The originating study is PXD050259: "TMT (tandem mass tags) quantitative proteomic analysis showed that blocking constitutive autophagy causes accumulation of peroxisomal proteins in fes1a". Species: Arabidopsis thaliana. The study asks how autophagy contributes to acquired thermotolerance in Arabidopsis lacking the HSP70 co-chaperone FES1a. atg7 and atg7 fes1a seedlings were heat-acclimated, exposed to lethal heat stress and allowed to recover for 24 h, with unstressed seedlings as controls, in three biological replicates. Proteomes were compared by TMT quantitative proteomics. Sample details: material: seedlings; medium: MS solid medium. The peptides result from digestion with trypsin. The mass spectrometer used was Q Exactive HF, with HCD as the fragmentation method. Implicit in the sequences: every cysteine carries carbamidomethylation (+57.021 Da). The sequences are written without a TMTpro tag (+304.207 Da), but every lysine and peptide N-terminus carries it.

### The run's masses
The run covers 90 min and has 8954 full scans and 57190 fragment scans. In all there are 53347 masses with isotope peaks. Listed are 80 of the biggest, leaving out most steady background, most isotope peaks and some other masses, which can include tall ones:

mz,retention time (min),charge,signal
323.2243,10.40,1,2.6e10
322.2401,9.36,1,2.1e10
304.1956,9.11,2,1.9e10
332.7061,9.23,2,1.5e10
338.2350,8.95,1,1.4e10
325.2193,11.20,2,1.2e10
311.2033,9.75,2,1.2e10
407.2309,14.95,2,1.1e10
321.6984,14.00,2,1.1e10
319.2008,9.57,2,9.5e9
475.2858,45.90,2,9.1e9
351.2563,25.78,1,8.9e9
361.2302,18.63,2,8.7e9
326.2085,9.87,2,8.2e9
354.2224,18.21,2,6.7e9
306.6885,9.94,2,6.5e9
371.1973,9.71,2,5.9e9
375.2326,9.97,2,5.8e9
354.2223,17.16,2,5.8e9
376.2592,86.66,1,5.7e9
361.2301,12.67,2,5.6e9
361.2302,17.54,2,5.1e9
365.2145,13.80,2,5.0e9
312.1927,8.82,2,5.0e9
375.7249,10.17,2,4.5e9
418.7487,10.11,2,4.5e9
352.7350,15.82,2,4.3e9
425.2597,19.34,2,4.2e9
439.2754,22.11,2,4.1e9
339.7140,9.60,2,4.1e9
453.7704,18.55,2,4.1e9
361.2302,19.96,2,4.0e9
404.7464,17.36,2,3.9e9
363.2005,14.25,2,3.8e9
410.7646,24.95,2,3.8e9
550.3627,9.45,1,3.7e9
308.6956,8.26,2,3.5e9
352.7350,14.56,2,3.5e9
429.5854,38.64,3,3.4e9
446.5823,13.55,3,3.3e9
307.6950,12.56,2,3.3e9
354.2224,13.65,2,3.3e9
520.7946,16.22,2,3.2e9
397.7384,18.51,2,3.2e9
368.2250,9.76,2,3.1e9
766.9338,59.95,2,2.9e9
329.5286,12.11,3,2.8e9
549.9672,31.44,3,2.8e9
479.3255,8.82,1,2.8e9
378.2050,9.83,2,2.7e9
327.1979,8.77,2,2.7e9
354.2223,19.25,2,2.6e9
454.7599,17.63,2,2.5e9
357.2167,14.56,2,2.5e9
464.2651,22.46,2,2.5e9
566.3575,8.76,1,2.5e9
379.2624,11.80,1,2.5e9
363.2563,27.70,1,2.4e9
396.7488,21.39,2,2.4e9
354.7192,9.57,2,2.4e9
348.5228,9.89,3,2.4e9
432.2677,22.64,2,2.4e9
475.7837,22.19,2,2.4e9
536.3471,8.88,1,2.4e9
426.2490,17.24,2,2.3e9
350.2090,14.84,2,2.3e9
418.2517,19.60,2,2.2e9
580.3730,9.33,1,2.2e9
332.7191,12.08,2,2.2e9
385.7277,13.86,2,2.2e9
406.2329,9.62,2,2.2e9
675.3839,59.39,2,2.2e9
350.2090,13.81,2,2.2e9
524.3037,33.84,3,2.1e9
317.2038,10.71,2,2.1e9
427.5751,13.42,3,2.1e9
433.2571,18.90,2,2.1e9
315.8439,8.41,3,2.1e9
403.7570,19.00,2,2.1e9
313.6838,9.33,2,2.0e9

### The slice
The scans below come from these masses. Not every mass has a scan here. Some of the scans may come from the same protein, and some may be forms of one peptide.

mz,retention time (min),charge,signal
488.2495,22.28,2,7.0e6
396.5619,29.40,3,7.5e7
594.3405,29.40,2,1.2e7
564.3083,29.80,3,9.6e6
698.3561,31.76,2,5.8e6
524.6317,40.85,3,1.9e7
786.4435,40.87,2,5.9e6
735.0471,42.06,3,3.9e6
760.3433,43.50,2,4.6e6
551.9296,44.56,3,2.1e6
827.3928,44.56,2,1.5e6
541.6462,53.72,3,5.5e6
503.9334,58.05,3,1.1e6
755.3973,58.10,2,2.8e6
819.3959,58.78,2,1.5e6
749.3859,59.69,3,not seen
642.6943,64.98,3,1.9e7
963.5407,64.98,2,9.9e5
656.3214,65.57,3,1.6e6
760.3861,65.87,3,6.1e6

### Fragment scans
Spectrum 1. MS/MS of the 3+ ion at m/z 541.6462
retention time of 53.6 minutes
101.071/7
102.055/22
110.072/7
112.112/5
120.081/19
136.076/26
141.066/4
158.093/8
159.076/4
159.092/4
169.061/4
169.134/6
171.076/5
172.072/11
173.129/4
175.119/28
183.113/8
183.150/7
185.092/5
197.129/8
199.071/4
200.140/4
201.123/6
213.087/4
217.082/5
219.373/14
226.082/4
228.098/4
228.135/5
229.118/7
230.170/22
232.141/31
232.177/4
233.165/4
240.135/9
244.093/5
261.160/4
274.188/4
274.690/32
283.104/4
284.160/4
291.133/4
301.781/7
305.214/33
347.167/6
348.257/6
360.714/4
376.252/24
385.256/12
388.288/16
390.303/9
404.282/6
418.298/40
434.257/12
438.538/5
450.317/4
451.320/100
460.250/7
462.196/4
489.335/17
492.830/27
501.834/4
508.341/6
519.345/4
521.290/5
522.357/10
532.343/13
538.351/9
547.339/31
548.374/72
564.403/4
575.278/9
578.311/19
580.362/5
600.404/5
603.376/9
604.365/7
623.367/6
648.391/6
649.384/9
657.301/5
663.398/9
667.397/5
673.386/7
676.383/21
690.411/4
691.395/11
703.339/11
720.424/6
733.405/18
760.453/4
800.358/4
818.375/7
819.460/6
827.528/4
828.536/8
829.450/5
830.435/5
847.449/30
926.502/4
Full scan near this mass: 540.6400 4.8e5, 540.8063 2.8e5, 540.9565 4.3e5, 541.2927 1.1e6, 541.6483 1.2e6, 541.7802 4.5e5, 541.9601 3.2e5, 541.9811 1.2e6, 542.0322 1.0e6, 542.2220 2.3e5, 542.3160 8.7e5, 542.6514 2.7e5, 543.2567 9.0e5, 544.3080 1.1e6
Identified fragments: y1 +K (451.320), y2 +P (548.374), y2++ (274.690), y3 +D (663.398), b1 +L (418.298), b2 +E (547.339), b3 +E (676.383), b4 +G (733.405), b5 +N (847.449), a1 (390.303), a2 (519.345), a3 (648.391), E immonium (102.055), whole tag (305.214)
Interpretation: LEEGNLDPK
Est. probability: 99%

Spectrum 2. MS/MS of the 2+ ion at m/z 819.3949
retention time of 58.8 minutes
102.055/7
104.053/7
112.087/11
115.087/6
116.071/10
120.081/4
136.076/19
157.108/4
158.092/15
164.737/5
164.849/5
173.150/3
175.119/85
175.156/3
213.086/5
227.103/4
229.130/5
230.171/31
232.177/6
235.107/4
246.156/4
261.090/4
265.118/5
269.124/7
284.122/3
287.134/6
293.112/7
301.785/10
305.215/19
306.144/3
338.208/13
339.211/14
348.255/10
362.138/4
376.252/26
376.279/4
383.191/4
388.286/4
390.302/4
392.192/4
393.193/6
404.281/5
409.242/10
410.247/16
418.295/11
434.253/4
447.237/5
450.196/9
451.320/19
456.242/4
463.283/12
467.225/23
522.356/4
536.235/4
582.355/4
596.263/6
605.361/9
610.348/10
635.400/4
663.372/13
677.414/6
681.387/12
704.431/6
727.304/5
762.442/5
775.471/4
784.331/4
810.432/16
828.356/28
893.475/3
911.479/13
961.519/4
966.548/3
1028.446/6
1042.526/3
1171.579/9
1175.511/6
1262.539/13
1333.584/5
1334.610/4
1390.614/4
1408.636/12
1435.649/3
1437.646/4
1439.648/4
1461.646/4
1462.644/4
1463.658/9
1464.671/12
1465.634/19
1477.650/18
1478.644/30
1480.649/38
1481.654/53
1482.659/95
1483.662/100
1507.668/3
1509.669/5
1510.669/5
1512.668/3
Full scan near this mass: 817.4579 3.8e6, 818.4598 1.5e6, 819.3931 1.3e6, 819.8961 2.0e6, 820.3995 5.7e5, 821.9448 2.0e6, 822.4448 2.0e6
Identified fragments: y1 +R (175.119), y3 +YE (467.225), y4 +E (596.263), y5 +M (727.304), y6 +T (828.356), y8 +AE (1028.446), y9 +F (1175.511), y10 +S (1262.539), b1 +A (376.252), b2 +S (463.283), b3 +F (610.348), b4 +A (681.387), b5 +E (810.432), b6 +T (911.479), b7 +M (1042.526), b8 +E (1171.579), b9 +Y (1334.610), b10 +E (1463.658), y1-H2O (157.108), y1-NH3 (158.092), y2-NH3 (287.134), y3-NH3 (450.196), b4-H2O (663.372), b6-H2O (893.475), a1 (348.255), a3 (582.355), internal SFA (306.144), internal ETM (362.138), E immonium (102.055), M immonium (104.053), R-NH3 immonium (112.087), F immonium (120.081), Y immonium (136.076), whole tag (305.215), b10 isotope (1464.671)
Interpretation: ASFAETMEYER
Est. probability: 99%

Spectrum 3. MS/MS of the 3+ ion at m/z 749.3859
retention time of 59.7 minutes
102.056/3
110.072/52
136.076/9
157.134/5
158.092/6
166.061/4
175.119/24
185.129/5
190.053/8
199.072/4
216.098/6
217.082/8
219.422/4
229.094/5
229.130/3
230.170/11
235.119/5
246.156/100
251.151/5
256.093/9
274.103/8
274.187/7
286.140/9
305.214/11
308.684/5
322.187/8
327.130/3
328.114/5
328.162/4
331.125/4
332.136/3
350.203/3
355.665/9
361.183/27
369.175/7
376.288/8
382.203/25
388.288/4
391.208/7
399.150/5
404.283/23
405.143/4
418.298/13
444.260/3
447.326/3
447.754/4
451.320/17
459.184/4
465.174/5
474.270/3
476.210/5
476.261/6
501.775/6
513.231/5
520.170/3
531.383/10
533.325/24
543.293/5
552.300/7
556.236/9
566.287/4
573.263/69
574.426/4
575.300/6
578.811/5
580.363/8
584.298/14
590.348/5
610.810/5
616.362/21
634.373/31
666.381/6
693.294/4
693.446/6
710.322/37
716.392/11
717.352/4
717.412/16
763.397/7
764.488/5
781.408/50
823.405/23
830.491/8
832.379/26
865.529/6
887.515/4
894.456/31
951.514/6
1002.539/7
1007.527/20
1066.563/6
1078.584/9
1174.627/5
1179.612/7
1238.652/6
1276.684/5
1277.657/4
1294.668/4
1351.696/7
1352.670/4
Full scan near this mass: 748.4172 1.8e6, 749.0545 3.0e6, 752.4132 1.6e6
Identified fragments: y1 +R (175.119), y2 +A (246.156), y3 +D (361.183), y4 +D (476.210), y5 +P (573.263), y6 +H (710.322), y6++ (355.665), y7 +I (823.405), y9 +IA (1007.527), y11 +TA (1179.612), b1 +V (404.283), b2 +E (533.325), b3 +T (634.373), b4 +M(+15.99) (781.408), b6 +LG (951.514), y1-NH3 (158.092), y2-NH3 (229.130), y4-NH3 (459.184), y5-NH3 (556.236), y6-NH3 (693.294), b3-H2O (616.362), b4-CH4SO (717.412), b4-H2O (763.397), b5-CH4SO (830.491), b6-CH4SO (887.515), b7-CH4SO (1002.539), b9-CH4SO (1174.627), a1 (376.288), internal AI-CO (157.134), internal AI (185.129), internal DT-H2O (199.072), internal DT (217.082), internal HP (235.119), internal IH (251.151), internal GDT-H2O (256.093), internal GDT (274.103), internal LGD (286.140), internal AIH (322.187), internal PDD (328.114), internal PDDA (399.150), internal HPDD (465.174), E immonium (102.056), H immonium (110.072), whole tag (305.214)
Interpretation: VETM(+15.99)LGDTAIAIHPDDAR as its M+1 isotope
Est. probability: 99%

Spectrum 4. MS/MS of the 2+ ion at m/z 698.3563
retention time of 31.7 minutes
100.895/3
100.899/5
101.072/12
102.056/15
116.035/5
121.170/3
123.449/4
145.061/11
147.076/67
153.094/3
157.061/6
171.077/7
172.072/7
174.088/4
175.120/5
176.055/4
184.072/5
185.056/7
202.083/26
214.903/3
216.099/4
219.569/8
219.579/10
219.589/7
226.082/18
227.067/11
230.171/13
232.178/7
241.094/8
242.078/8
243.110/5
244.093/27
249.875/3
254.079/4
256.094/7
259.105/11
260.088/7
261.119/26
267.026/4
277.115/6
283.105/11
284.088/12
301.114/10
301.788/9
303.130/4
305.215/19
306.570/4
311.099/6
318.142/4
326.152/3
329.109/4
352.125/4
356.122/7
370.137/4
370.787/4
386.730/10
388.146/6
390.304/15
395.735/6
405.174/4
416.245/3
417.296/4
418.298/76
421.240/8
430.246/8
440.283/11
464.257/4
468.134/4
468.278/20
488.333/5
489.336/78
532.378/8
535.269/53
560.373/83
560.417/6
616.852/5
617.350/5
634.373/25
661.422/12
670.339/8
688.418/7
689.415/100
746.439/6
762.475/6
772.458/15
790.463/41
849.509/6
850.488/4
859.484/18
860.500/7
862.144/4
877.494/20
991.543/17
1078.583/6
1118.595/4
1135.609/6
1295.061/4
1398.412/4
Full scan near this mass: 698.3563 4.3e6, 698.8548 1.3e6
Identified fragments: y1 +Q (147.076), y2 +N (261.119), y3 +G (318.142), y4 +S (405.174), b1 +L (418.298), b2 +A (489.336), b3 +A (560.373), b4 +E (689.415), b5 +T (790.463), b6 +S (877.494), b7 +N (991.543), y2-H2O (243.110), y2-NH3 (244.093), y3-NH3 (301.114), y4-NH3 (388.146), b5-H2O (772.458), b6-H2O (859.484), a1 (390.304), a3 (532.378), a4 (661.422), internal SG (145.061), internal GN (172.072), internal SN-CO (174.088), internal SN-H2O (184.072), internal SN (202.083), internal NSG-H2O (241.094), internal NSG (259.105), internal TSN (303.130), Q immonium (101.072), E immonium (102.056), whole tag (305.215)
Interpretation: LAAETSNSGNQ
Est. probability: 99%

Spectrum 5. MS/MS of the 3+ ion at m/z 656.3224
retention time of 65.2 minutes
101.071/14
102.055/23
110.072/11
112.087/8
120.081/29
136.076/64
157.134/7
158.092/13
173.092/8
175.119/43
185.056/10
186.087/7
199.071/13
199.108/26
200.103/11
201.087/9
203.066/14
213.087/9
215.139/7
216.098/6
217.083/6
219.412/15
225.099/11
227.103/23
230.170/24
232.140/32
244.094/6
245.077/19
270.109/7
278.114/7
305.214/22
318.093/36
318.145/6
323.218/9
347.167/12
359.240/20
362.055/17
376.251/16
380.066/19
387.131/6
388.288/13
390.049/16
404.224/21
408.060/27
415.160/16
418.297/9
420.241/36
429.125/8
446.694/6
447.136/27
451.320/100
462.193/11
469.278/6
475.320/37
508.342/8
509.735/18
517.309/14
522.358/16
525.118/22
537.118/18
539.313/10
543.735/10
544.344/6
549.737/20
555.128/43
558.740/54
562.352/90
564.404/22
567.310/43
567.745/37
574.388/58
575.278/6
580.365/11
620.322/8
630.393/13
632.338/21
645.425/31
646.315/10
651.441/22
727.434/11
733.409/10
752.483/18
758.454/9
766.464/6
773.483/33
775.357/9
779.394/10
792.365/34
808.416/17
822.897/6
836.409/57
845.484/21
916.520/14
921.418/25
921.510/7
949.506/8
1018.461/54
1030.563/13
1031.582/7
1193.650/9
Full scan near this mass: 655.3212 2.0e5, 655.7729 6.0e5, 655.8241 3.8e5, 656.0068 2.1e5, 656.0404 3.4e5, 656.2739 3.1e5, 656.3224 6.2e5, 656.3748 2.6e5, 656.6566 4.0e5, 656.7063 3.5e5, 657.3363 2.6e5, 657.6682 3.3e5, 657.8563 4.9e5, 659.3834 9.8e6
Identified fragments: y1 +R (175.119), y3 +AL (359.240), y6 +GTD (632.338), y7 +C (792.365), y8 +E (921.418), y9 +P (1018.461), y9++ (509.735), b1 +D (420.241), b2 +F (567.310), b4 +PN(+0.98) (779.394), b5 +G (836.409), b6 +I (949.506), y1-NH3 (158.092), a2 (539.313), a5 (808.416), internal PN(+0.98)G (270.109), internal PEC (387.131), E immonium (102.055), R-NH3 immonium (112.087), F immonium (120.081), whole tag (305.214)
Interpretation: DFPN(+0.98)GIPECGTDALR
Est. probability: 95%

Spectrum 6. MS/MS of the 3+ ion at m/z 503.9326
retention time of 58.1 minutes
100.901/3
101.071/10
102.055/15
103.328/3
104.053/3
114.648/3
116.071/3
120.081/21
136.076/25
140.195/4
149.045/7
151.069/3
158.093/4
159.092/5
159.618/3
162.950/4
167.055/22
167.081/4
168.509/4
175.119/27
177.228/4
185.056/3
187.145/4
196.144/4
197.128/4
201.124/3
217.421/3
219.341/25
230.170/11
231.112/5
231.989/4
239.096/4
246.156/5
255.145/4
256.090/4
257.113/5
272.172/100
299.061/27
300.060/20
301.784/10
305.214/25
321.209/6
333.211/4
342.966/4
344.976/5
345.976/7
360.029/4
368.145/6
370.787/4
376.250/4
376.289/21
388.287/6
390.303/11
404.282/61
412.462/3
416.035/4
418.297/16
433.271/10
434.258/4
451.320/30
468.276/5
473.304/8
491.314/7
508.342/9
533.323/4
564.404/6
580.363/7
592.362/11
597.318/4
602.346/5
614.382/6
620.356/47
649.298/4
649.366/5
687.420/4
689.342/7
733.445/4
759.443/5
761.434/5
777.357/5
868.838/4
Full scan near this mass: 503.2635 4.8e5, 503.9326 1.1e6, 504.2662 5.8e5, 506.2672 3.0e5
Identified fragments: y1 +R (175.119), y2 +P (272.172), y5 +FDD (649.298), y6 +Q (777.357), b1 +V (404.282), b2 +S (491.314), b3 +E (620.356), b4 +I (733.445), y1-NH3 (158.093), y2-NH3 (255.145), b2-H2O (473.304), b3-H2O (602.346), a1 (376.289), a3 (592.362), Q immonium (101.071), E immonium (102.055), F immonium (120.081), whole tag (305.214)
Interpretation: VSEIQFDDPR
Est. probability: 99%

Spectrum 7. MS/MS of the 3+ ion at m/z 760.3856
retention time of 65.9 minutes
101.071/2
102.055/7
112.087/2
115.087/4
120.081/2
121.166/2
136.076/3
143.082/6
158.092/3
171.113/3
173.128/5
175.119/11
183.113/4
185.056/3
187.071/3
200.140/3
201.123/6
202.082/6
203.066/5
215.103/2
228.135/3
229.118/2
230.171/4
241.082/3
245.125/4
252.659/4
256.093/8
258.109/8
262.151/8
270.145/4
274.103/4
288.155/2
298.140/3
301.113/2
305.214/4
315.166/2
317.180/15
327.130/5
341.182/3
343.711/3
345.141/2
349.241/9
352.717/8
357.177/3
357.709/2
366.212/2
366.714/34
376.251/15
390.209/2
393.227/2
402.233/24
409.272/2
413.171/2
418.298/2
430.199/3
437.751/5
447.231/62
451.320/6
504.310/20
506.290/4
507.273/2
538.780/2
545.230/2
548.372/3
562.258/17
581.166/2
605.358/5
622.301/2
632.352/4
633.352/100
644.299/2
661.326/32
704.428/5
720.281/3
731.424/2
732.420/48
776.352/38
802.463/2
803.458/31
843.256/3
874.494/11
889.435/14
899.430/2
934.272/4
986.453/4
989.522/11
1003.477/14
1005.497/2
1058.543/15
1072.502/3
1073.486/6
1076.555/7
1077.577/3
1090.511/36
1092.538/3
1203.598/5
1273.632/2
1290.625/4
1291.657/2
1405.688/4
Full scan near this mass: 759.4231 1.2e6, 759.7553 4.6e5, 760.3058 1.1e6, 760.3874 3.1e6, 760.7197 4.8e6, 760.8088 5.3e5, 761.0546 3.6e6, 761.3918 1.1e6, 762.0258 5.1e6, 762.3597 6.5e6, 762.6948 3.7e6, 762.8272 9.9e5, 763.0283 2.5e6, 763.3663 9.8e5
Identified fragments: y1 +R (175.119), y2 +S (262.151), y3 +Q (390.209), y4 +G (447.231), y5 +D (562.258), y6 +V (661.326), y7 +D (776.352), y8 +L (889.435), y9 +N (1003.477), y10 +S (1090.511), y11 +L (1203.598), y12 +S (1290.625), b1 +A (376.251), b2 +Q (504.310), b3 +E (633.352), b4 +V (732.420), b5 +A (803.458), b6 +A (874.494), b7 +D (989.522), b8 +S (1076.555), y1-NH3 (158.092), y2-NH3 (245.125), y4-NH3 (430.199), y5-NH3 (545.230), y6-NH3 (644.299), y9-NH3 (986.453), y10-H2O (1072.502), y10-NH3 (1073.486), b8-H2O (1058.543), a3 (605.358), a4 (704.428), internal AA-CO (115.087), internal AA (143.082), internal VA (171.113), internal SL-CO (173.128), internal SL-H2O (183.113), internal DS-H2O (185.056), internal AD (187.071), internal NL-CO (200.140), internal SL (201.123), internal SN (202.082), internal DS (203.066), internal DV (215.103), internal NL (228.135), internal EV (229.118), internal ADS-H2O (256.093), internal QE (258.109), internal SLS-H2O (270.145), internal ADS (274.103), internal SLS (288.155), internal DGQ (301.113), internal LSN (315.166), internal AADS (345.141), internal QEV (357.177), Q immonium (101.071), E immonium (102.055), R-NH3 immonium (112.087), whole tag (305.214)
Interpretation: AQEVAADSLSNLDVDGQSR
Est. probability: 99%

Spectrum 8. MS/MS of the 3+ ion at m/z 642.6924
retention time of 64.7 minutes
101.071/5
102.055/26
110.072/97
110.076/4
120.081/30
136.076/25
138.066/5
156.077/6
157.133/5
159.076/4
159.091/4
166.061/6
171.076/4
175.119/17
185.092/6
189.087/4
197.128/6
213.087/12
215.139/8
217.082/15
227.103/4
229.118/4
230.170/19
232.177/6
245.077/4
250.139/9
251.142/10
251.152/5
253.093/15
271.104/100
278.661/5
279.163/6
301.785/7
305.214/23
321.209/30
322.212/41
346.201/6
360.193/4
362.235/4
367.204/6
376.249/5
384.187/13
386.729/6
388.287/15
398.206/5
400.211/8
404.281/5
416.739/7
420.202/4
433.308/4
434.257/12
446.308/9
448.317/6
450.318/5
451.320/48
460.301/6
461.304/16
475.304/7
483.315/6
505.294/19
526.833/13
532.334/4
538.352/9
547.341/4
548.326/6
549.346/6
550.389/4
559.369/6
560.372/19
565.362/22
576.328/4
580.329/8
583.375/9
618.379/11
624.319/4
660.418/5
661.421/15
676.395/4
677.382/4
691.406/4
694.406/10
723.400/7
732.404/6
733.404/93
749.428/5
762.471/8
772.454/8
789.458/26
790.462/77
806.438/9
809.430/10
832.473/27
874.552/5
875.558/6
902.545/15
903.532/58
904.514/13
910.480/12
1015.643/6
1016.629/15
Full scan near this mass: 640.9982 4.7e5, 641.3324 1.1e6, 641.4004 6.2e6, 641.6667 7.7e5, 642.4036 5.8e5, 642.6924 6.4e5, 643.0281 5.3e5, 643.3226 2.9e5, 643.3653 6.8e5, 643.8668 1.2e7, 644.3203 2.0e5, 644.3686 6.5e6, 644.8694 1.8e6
Identified fragments: y1 +K (451.320), y2 +N (565.362), y3 +E (694.406), y4 +D (809.430), y5 +T (910.480), b1 +E (434.257), b2 +A (505.294), b3 +L (618.379), b4 +D (733.404), b5 +V (832.473), y1-H2O (433.308), y3-H2O (676.395), y3-NH3 (677.382), E immonium (102.055), whole tag (305.214)
Interpretation: EALDVAITDENK
Est. probability: 99%

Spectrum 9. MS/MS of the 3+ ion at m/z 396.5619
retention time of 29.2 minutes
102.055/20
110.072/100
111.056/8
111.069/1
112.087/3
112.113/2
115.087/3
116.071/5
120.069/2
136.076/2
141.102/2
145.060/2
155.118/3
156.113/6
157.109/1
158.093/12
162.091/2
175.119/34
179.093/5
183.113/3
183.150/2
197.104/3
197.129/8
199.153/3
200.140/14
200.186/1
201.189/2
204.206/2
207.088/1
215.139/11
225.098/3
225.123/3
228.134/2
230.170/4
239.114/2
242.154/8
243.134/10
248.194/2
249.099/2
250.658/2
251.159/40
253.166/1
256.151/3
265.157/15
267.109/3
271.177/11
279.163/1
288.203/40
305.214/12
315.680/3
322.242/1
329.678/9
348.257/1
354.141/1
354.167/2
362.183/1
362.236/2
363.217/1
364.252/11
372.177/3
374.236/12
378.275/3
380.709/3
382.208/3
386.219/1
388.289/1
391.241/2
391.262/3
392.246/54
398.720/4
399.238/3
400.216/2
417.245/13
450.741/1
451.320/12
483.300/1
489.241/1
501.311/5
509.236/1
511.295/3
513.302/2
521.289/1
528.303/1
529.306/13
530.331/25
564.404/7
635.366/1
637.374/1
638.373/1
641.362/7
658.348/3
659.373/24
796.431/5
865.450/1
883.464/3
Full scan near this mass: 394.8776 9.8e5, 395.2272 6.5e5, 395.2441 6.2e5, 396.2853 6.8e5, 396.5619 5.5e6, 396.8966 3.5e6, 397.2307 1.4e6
Identified fragments: y1 +R (175.119), y2 +I (288.203), y3 +E (417.245), y4 +L (530.331), y5 +E (659.373), y6 +H (796.431), y6++ (398.720), b1 +S (392.246), b2 +H (529.306), b2++ (265.157), b3 +E (658.348), b3++ (329.678), b4++ +L (386.219), b5++ +E (450.741), y1-H2O (157.109), y1-NH3 (158.093), y2-NH3 (271.177), y3-H2O (399.238), y3-NH3 (400.216), y4-NH3 (513.302), y5-H2O (641.362), b2-H2O (511.295), b2-H2O++ (256.151), a1 (364.252), a2 (501.311), internal EL-CO (215.139), internal EL-H2O (225.123), internal HE-CO (239.114), internal EL (243.134), internal HE-H2O (249.099), internal HE (267.109), internal ELE-H2O (354.167), internal ELE (372.177), internal HELE (509.236), E immonium (102.055), H immonium (110.072), R-NH3 immonium (112.087), whole tag (305.214)
Interpretation: SHELEIR
Est. probability: 99%

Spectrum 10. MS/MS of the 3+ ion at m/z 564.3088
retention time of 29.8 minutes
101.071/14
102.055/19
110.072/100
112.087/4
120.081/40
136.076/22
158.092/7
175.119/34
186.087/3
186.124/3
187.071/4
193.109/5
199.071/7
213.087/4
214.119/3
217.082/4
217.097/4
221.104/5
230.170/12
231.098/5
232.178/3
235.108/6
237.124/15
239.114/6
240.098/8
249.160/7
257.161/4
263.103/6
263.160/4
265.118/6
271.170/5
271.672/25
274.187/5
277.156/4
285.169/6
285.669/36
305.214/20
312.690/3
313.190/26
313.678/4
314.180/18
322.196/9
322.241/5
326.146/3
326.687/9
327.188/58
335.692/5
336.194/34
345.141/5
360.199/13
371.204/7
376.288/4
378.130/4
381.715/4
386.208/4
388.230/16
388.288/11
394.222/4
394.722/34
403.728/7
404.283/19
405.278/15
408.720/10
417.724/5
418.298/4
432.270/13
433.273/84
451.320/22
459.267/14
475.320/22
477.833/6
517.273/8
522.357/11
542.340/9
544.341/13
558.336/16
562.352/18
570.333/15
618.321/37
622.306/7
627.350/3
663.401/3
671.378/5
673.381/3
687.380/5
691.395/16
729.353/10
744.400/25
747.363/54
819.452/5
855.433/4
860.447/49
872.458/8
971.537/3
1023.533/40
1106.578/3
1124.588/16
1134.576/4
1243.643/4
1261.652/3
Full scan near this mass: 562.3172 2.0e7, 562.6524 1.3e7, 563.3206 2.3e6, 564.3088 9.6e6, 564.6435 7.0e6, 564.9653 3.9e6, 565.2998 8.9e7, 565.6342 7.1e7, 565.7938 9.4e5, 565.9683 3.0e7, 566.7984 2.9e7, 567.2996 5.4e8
Identified fragments: y1 +R (175.119), y3 +GQ (360.199), y4 +V (459.267), y5 +V (558.336), y6 +E (687.380), y7 +G (744.400), y8 +Q (872.458), b1 +V (404.283), b2 +A (475.320), b3 +S (562.352), b4 +E (691.395), b5 +Q (819.452), y1-NH3 (158.092), y2-H2O (285.169), y8-NH3 (855.433), b3-H2O (544.341), b4-H2O (673.381), a1 (376.288), a4 (663.401), Q immonium (101.071), E immonium (102.055), R-NH3 immonium (112.087), whole tag (305.214)
Interpretation: VASEQQGEVVGQR
Est. probability: 99%

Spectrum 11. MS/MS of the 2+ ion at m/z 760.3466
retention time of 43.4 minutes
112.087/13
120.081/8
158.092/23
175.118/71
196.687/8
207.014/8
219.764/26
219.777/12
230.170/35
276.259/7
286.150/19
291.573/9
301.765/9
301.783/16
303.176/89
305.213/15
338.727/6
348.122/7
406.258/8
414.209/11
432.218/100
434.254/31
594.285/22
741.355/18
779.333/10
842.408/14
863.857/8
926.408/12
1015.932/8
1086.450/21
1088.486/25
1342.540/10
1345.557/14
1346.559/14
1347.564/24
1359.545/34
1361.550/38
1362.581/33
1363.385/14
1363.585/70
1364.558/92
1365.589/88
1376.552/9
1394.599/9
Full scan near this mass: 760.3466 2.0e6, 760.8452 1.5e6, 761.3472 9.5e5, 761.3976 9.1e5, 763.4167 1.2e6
Identified fragments: y1 +R (175.118), y2 +Q (303.176), y3 +E (432.218), y6 +TMD (779.333), y7 +F (926.408), y8 +C (1086.450), b1 +E (434.254), b2 +C (594.285), b3 +F (741.355), b4 +T (842.408), b6 +MD (1088.486), b8 +EQ (1345.557), y1-NH3 (158.092), y2-NH3 (286.150), y3-H2O (414.209), a1 (406.258), internal TMD (348.122), R-NH3 immonium (112.087), F immonium (120.081), whole tag (305.213), b8 isotope (1346.559)
Interpretation: ECFTMDEQR
Est. probability: 99%

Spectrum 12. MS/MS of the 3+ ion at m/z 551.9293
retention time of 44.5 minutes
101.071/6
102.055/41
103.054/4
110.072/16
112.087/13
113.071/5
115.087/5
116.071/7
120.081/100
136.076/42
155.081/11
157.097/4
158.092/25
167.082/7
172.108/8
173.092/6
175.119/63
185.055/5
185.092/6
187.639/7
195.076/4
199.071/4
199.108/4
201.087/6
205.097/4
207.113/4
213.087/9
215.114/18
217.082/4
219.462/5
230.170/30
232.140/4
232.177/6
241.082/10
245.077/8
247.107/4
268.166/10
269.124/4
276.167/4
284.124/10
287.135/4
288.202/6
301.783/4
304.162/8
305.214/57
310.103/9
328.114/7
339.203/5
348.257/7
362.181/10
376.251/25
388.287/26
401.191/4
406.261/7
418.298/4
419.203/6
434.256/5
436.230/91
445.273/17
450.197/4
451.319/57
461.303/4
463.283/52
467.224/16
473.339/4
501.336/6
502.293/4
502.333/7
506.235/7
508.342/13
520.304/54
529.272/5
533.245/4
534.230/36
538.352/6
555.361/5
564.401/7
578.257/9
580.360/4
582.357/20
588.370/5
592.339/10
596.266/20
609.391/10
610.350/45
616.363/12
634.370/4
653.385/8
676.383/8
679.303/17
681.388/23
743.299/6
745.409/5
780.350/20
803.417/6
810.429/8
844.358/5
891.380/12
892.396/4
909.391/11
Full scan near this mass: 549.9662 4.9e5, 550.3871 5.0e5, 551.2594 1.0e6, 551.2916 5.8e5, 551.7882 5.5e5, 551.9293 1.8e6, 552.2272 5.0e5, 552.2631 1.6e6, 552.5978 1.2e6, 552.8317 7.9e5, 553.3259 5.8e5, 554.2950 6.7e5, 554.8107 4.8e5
Against scan 2, this peptide measures about 15.99 Da heavier. Recurring here: that scan's b1, b2, b3, b4, b5, y1, y3 and y4. Shifted by that mass: that scan's y5 to 743.299.
Identified fragments: y1 +R (175.119), y2 +E (304.162), y3 +Y (467.224), y4 +E (596.266), y5 +M(+15.99) (743.299), b1 +A (376.251), b2 +S (463.283), b3 +F (610.350), b4 +A (681.388), b5 +E (810.429), y1-NH3 (158.092), y2-NH3 (287.135), y3-NH3 (450.197), y4-H2O (578.257), y5-CH4SO (679.303), y6-CH4SO (780.350), y7-CH4SO (909.391), b2-H2O (445.273), b3-H2O (592.339), a1 (348.257), a3 (582.357), E immonium (102.055), R-NH3 immonium (112.087), F immonium (120.081), Y immonium (136.076), whole tag (305.214)
Interpretation: ASFAETM(+15.99)EYER
Est. probability: 99%

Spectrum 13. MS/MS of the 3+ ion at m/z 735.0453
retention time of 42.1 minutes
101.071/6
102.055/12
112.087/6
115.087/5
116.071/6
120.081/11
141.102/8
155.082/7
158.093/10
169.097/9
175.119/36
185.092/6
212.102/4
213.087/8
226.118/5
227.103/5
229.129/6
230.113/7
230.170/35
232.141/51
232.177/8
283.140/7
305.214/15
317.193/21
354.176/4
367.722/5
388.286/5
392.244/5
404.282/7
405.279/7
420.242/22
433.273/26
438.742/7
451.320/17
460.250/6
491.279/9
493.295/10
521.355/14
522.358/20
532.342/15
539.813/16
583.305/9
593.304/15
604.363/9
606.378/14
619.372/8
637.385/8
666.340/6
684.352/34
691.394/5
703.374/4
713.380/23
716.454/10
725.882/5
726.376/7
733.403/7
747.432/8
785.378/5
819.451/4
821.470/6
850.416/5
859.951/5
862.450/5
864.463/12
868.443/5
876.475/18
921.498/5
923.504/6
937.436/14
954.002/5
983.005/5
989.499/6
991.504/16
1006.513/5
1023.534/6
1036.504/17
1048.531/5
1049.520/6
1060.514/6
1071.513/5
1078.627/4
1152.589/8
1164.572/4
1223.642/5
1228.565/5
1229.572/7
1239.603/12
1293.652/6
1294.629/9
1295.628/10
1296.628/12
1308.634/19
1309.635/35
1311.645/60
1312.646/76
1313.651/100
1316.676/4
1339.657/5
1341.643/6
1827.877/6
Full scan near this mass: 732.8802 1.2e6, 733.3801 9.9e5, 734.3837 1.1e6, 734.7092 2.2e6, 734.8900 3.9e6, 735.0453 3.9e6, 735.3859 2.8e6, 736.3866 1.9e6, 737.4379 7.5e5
Identified fragments: y1 +R (175.119), y3 +AA (317.193), y12 (1341.643), b2 +IN (532.342), b4 +TN (747.432), y1-NH3 (158.093), y2-NH3 (229.129), prec-CH4SO+++ (713.380), R-NH3 immonium (112.087), F immonium (120.081), whole tag (305.214)
Interpretation: INTNGGSDFAGM(+15.99)PRFAAR as its M+1 isotope
Est. probability: 75%

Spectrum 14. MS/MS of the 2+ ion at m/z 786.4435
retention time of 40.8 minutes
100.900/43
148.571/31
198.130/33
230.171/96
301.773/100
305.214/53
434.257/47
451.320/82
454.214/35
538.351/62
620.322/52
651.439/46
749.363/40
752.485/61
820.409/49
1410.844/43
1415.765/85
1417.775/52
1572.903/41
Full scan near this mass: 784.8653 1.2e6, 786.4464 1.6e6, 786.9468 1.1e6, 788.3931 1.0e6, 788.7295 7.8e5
Identified fragments: y1 +K (451.320), y2 +S (538.351), y3 +L (651.439), y4 +T (752.485), b1 +E (434.257), b3 +AD (620.322), b4 +E (749.363), b5 +A (820.409), whole tag (305.214)
Interpretation: EADEATLSK
Est. probability: 99%

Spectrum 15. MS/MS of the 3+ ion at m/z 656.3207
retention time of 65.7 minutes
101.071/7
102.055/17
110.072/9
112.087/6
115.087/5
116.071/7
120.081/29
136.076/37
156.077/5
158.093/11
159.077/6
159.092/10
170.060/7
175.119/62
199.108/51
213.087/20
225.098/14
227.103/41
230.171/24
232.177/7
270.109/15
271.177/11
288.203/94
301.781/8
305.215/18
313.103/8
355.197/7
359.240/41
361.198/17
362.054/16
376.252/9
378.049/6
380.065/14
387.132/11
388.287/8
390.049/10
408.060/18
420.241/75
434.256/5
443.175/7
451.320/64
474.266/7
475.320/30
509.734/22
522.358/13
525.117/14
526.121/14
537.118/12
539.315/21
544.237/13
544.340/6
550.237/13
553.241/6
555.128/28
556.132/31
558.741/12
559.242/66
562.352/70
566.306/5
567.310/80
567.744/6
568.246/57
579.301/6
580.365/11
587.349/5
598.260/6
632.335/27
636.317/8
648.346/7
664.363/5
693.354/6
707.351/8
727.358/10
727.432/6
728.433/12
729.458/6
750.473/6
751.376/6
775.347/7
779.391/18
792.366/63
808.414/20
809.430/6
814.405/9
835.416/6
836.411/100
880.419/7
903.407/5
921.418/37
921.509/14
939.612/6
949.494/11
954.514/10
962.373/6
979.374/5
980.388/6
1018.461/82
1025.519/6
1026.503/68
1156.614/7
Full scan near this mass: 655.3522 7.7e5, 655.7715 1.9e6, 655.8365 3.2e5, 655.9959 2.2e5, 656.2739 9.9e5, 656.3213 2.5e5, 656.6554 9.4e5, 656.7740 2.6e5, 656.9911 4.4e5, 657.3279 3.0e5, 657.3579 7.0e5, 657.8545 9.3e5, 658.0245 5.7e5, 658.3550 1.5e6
The same precursor as scan 5. Shared peaks include scan 5's b6, y1, y3, y6, y7, y8, y9 and y9++.
Identified fragments: y1 +R (175.119), y2 +L (288.203), y3 +A (359.240), y4 +D (474.266), y6 +GT (632.335), y7 +C (792.366), y8 +E (921.418), y9 +P (1018.461), y9++ (509.734), b1 +D (420.241), b2 +F (567.310), b3 +P (664.363), b4 +N(+0.98) (779.391), b5 +G (836.411), b6 +I (949.494), y1-NH3 (158.093), y2-NH3 (271.177), y7-NH3 (775.347), y8-H2O (903.407), a2 (539.315), a5 (808.414), internal GT (159.077), internal PE-CO (199.108), internal PN(+0.98) (213.087), internal PE (227.103), internal PN(+0.98)G (270.109), internal PEC (387.132), E immonium (102.055), R-NH3 immonium (112.087), F immonium (120.081), whole tag (305.215)
Interpretation: DFPN(+0.98)GIPECGTDALR
Est. probability: 98%

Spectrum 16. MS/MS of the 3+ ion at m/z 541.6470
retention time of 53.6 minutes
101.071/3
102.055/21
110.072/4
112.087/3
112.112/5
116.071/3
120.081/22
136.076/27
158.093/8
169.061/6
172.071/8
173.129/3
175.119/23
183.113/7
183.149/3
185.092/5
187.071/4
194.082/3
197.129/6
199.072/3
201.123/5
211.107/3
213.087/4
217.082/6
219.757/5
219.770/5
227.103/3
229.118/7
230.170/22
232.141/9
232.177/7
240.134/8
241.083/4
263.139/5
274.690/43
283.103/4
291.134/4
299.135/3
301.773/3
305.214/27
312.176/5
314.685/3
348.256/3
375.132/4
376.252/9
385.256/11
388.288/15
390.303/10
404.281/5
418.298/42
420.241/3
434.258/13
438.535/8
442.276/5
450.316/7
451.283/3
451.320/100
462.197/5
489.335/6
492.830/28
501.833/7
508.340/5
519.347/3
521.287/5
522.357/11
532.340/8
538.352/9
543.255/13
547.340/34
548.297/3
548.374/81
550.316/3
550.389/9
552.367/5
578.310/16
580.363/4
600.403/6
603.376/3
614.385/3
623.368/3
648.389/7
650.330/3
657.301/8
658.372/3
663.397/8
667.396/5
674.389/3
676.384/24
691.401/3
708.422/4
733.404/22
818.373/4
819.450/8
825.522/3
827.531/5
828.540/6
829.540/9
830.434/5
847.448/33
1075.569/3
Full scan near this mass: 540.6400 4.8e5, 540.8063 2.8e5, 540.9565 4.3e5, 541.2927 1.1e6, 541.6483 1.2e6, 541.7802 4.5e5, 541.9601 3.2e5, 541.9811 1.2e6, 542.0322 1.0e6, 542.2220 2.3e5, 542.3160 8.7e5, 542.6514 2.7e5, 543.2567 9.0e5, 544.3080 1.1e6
The same precursor as scan 1 and at about the same time. The peaks in common include that scan's b2, b3, b4, b5, y1, y2, y2++ and y3.
Identified fragments: y1 +K (451.320), y2 +P (548.374), y2++ (274.690), y3 +D (663.397), b1 +L (418.298), b2 +E (547.340), b3 +E (676.384), b4 +G (733.404), b5 +N (847.448), b3-H2O (658.372), a1 (390.303), a2 (519.347), a3 (648.389), a5 (819.450), internal EG-H2O (169.061), internal GN (172.071), internal DP-CO (185.092), internal EG (187.071), internal LD-CO (201.123), internal DP (213.087), internal LD (229.118), E immonium (102.055), whole tag (305.214)
Interpretation: LEEGNLDPK
Est. probability: 99%

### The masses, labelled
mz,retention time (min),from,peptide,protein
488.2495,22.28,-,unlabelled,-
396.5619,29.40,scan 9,SHELEIR,TWN2
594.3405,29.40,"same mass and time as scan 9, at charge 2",SHELEIR,TWN2
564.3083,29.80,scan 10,VASEQQGEVVGQR,CRWN1
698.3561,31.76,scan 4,LAAETSNSGNQ,TWN2
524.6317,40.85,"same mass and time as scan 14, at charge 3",EADEATLSK,CRWN1
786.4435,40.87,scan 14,EADEATLSK,CRWN1
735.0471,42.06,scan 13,INTNGGSDFAGM(+15.99)PRFAAR as its M+1 isotope (uncertain),"TWN2, if the peptide is right"
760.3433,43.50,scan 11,ECFTMDEQR,TWN2
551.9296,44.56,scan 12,ASFAETM(+15.99)EYER,CRWN1
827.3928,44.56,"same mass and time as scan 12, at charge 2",ASFAETM(+15.99)EYER,CRWN1
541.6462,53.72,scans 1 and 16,LEEGNLDPK,TWN2
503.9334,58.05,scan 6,VSEIQFDDPR,CRWN1
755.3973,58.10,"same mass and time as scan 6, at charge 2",VSEIQFDDPR,CRWN1
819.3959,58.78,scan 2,ASFAETMEYER,CRWN1
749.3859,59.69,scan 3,VETM(+15.99)LGDTAIAIHPDDAR as its M+1 isotope,TWN2
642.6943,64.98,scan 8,EALDVAITDENK,TWN2
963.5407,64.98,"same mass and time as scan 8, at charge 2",EALDVAITDENK,TWN2
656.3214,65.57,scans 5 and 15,DFPN(+0.98)GIPECGTDALR,TWN2
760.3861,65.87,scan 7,AQEVAADSLSNLDVDGQSR,CRWN1

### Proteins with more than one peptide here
- Scans 1, 3, 4, 5, 8, 9, 11, 15 and 16: 7 peptides of Valine--tRNA ligase, mitochondrial 1 (TWN2, P93736). These scans cover residues 276-284, 369-386, 521-532, 722-730, 742-756, 986-992 and 1098-1108 of its 1108 residues. Scan 13 may belong here too.
- Scans 2, 6, 7, 10, 12 and 14: 5 peptides of Protein CROWDED NUCLEI 1 (CRWN1, F4HRT5). These scans cover residues 41-50, 219-227, 583-593, 876-894 and 999-1011 of its 1132 residues.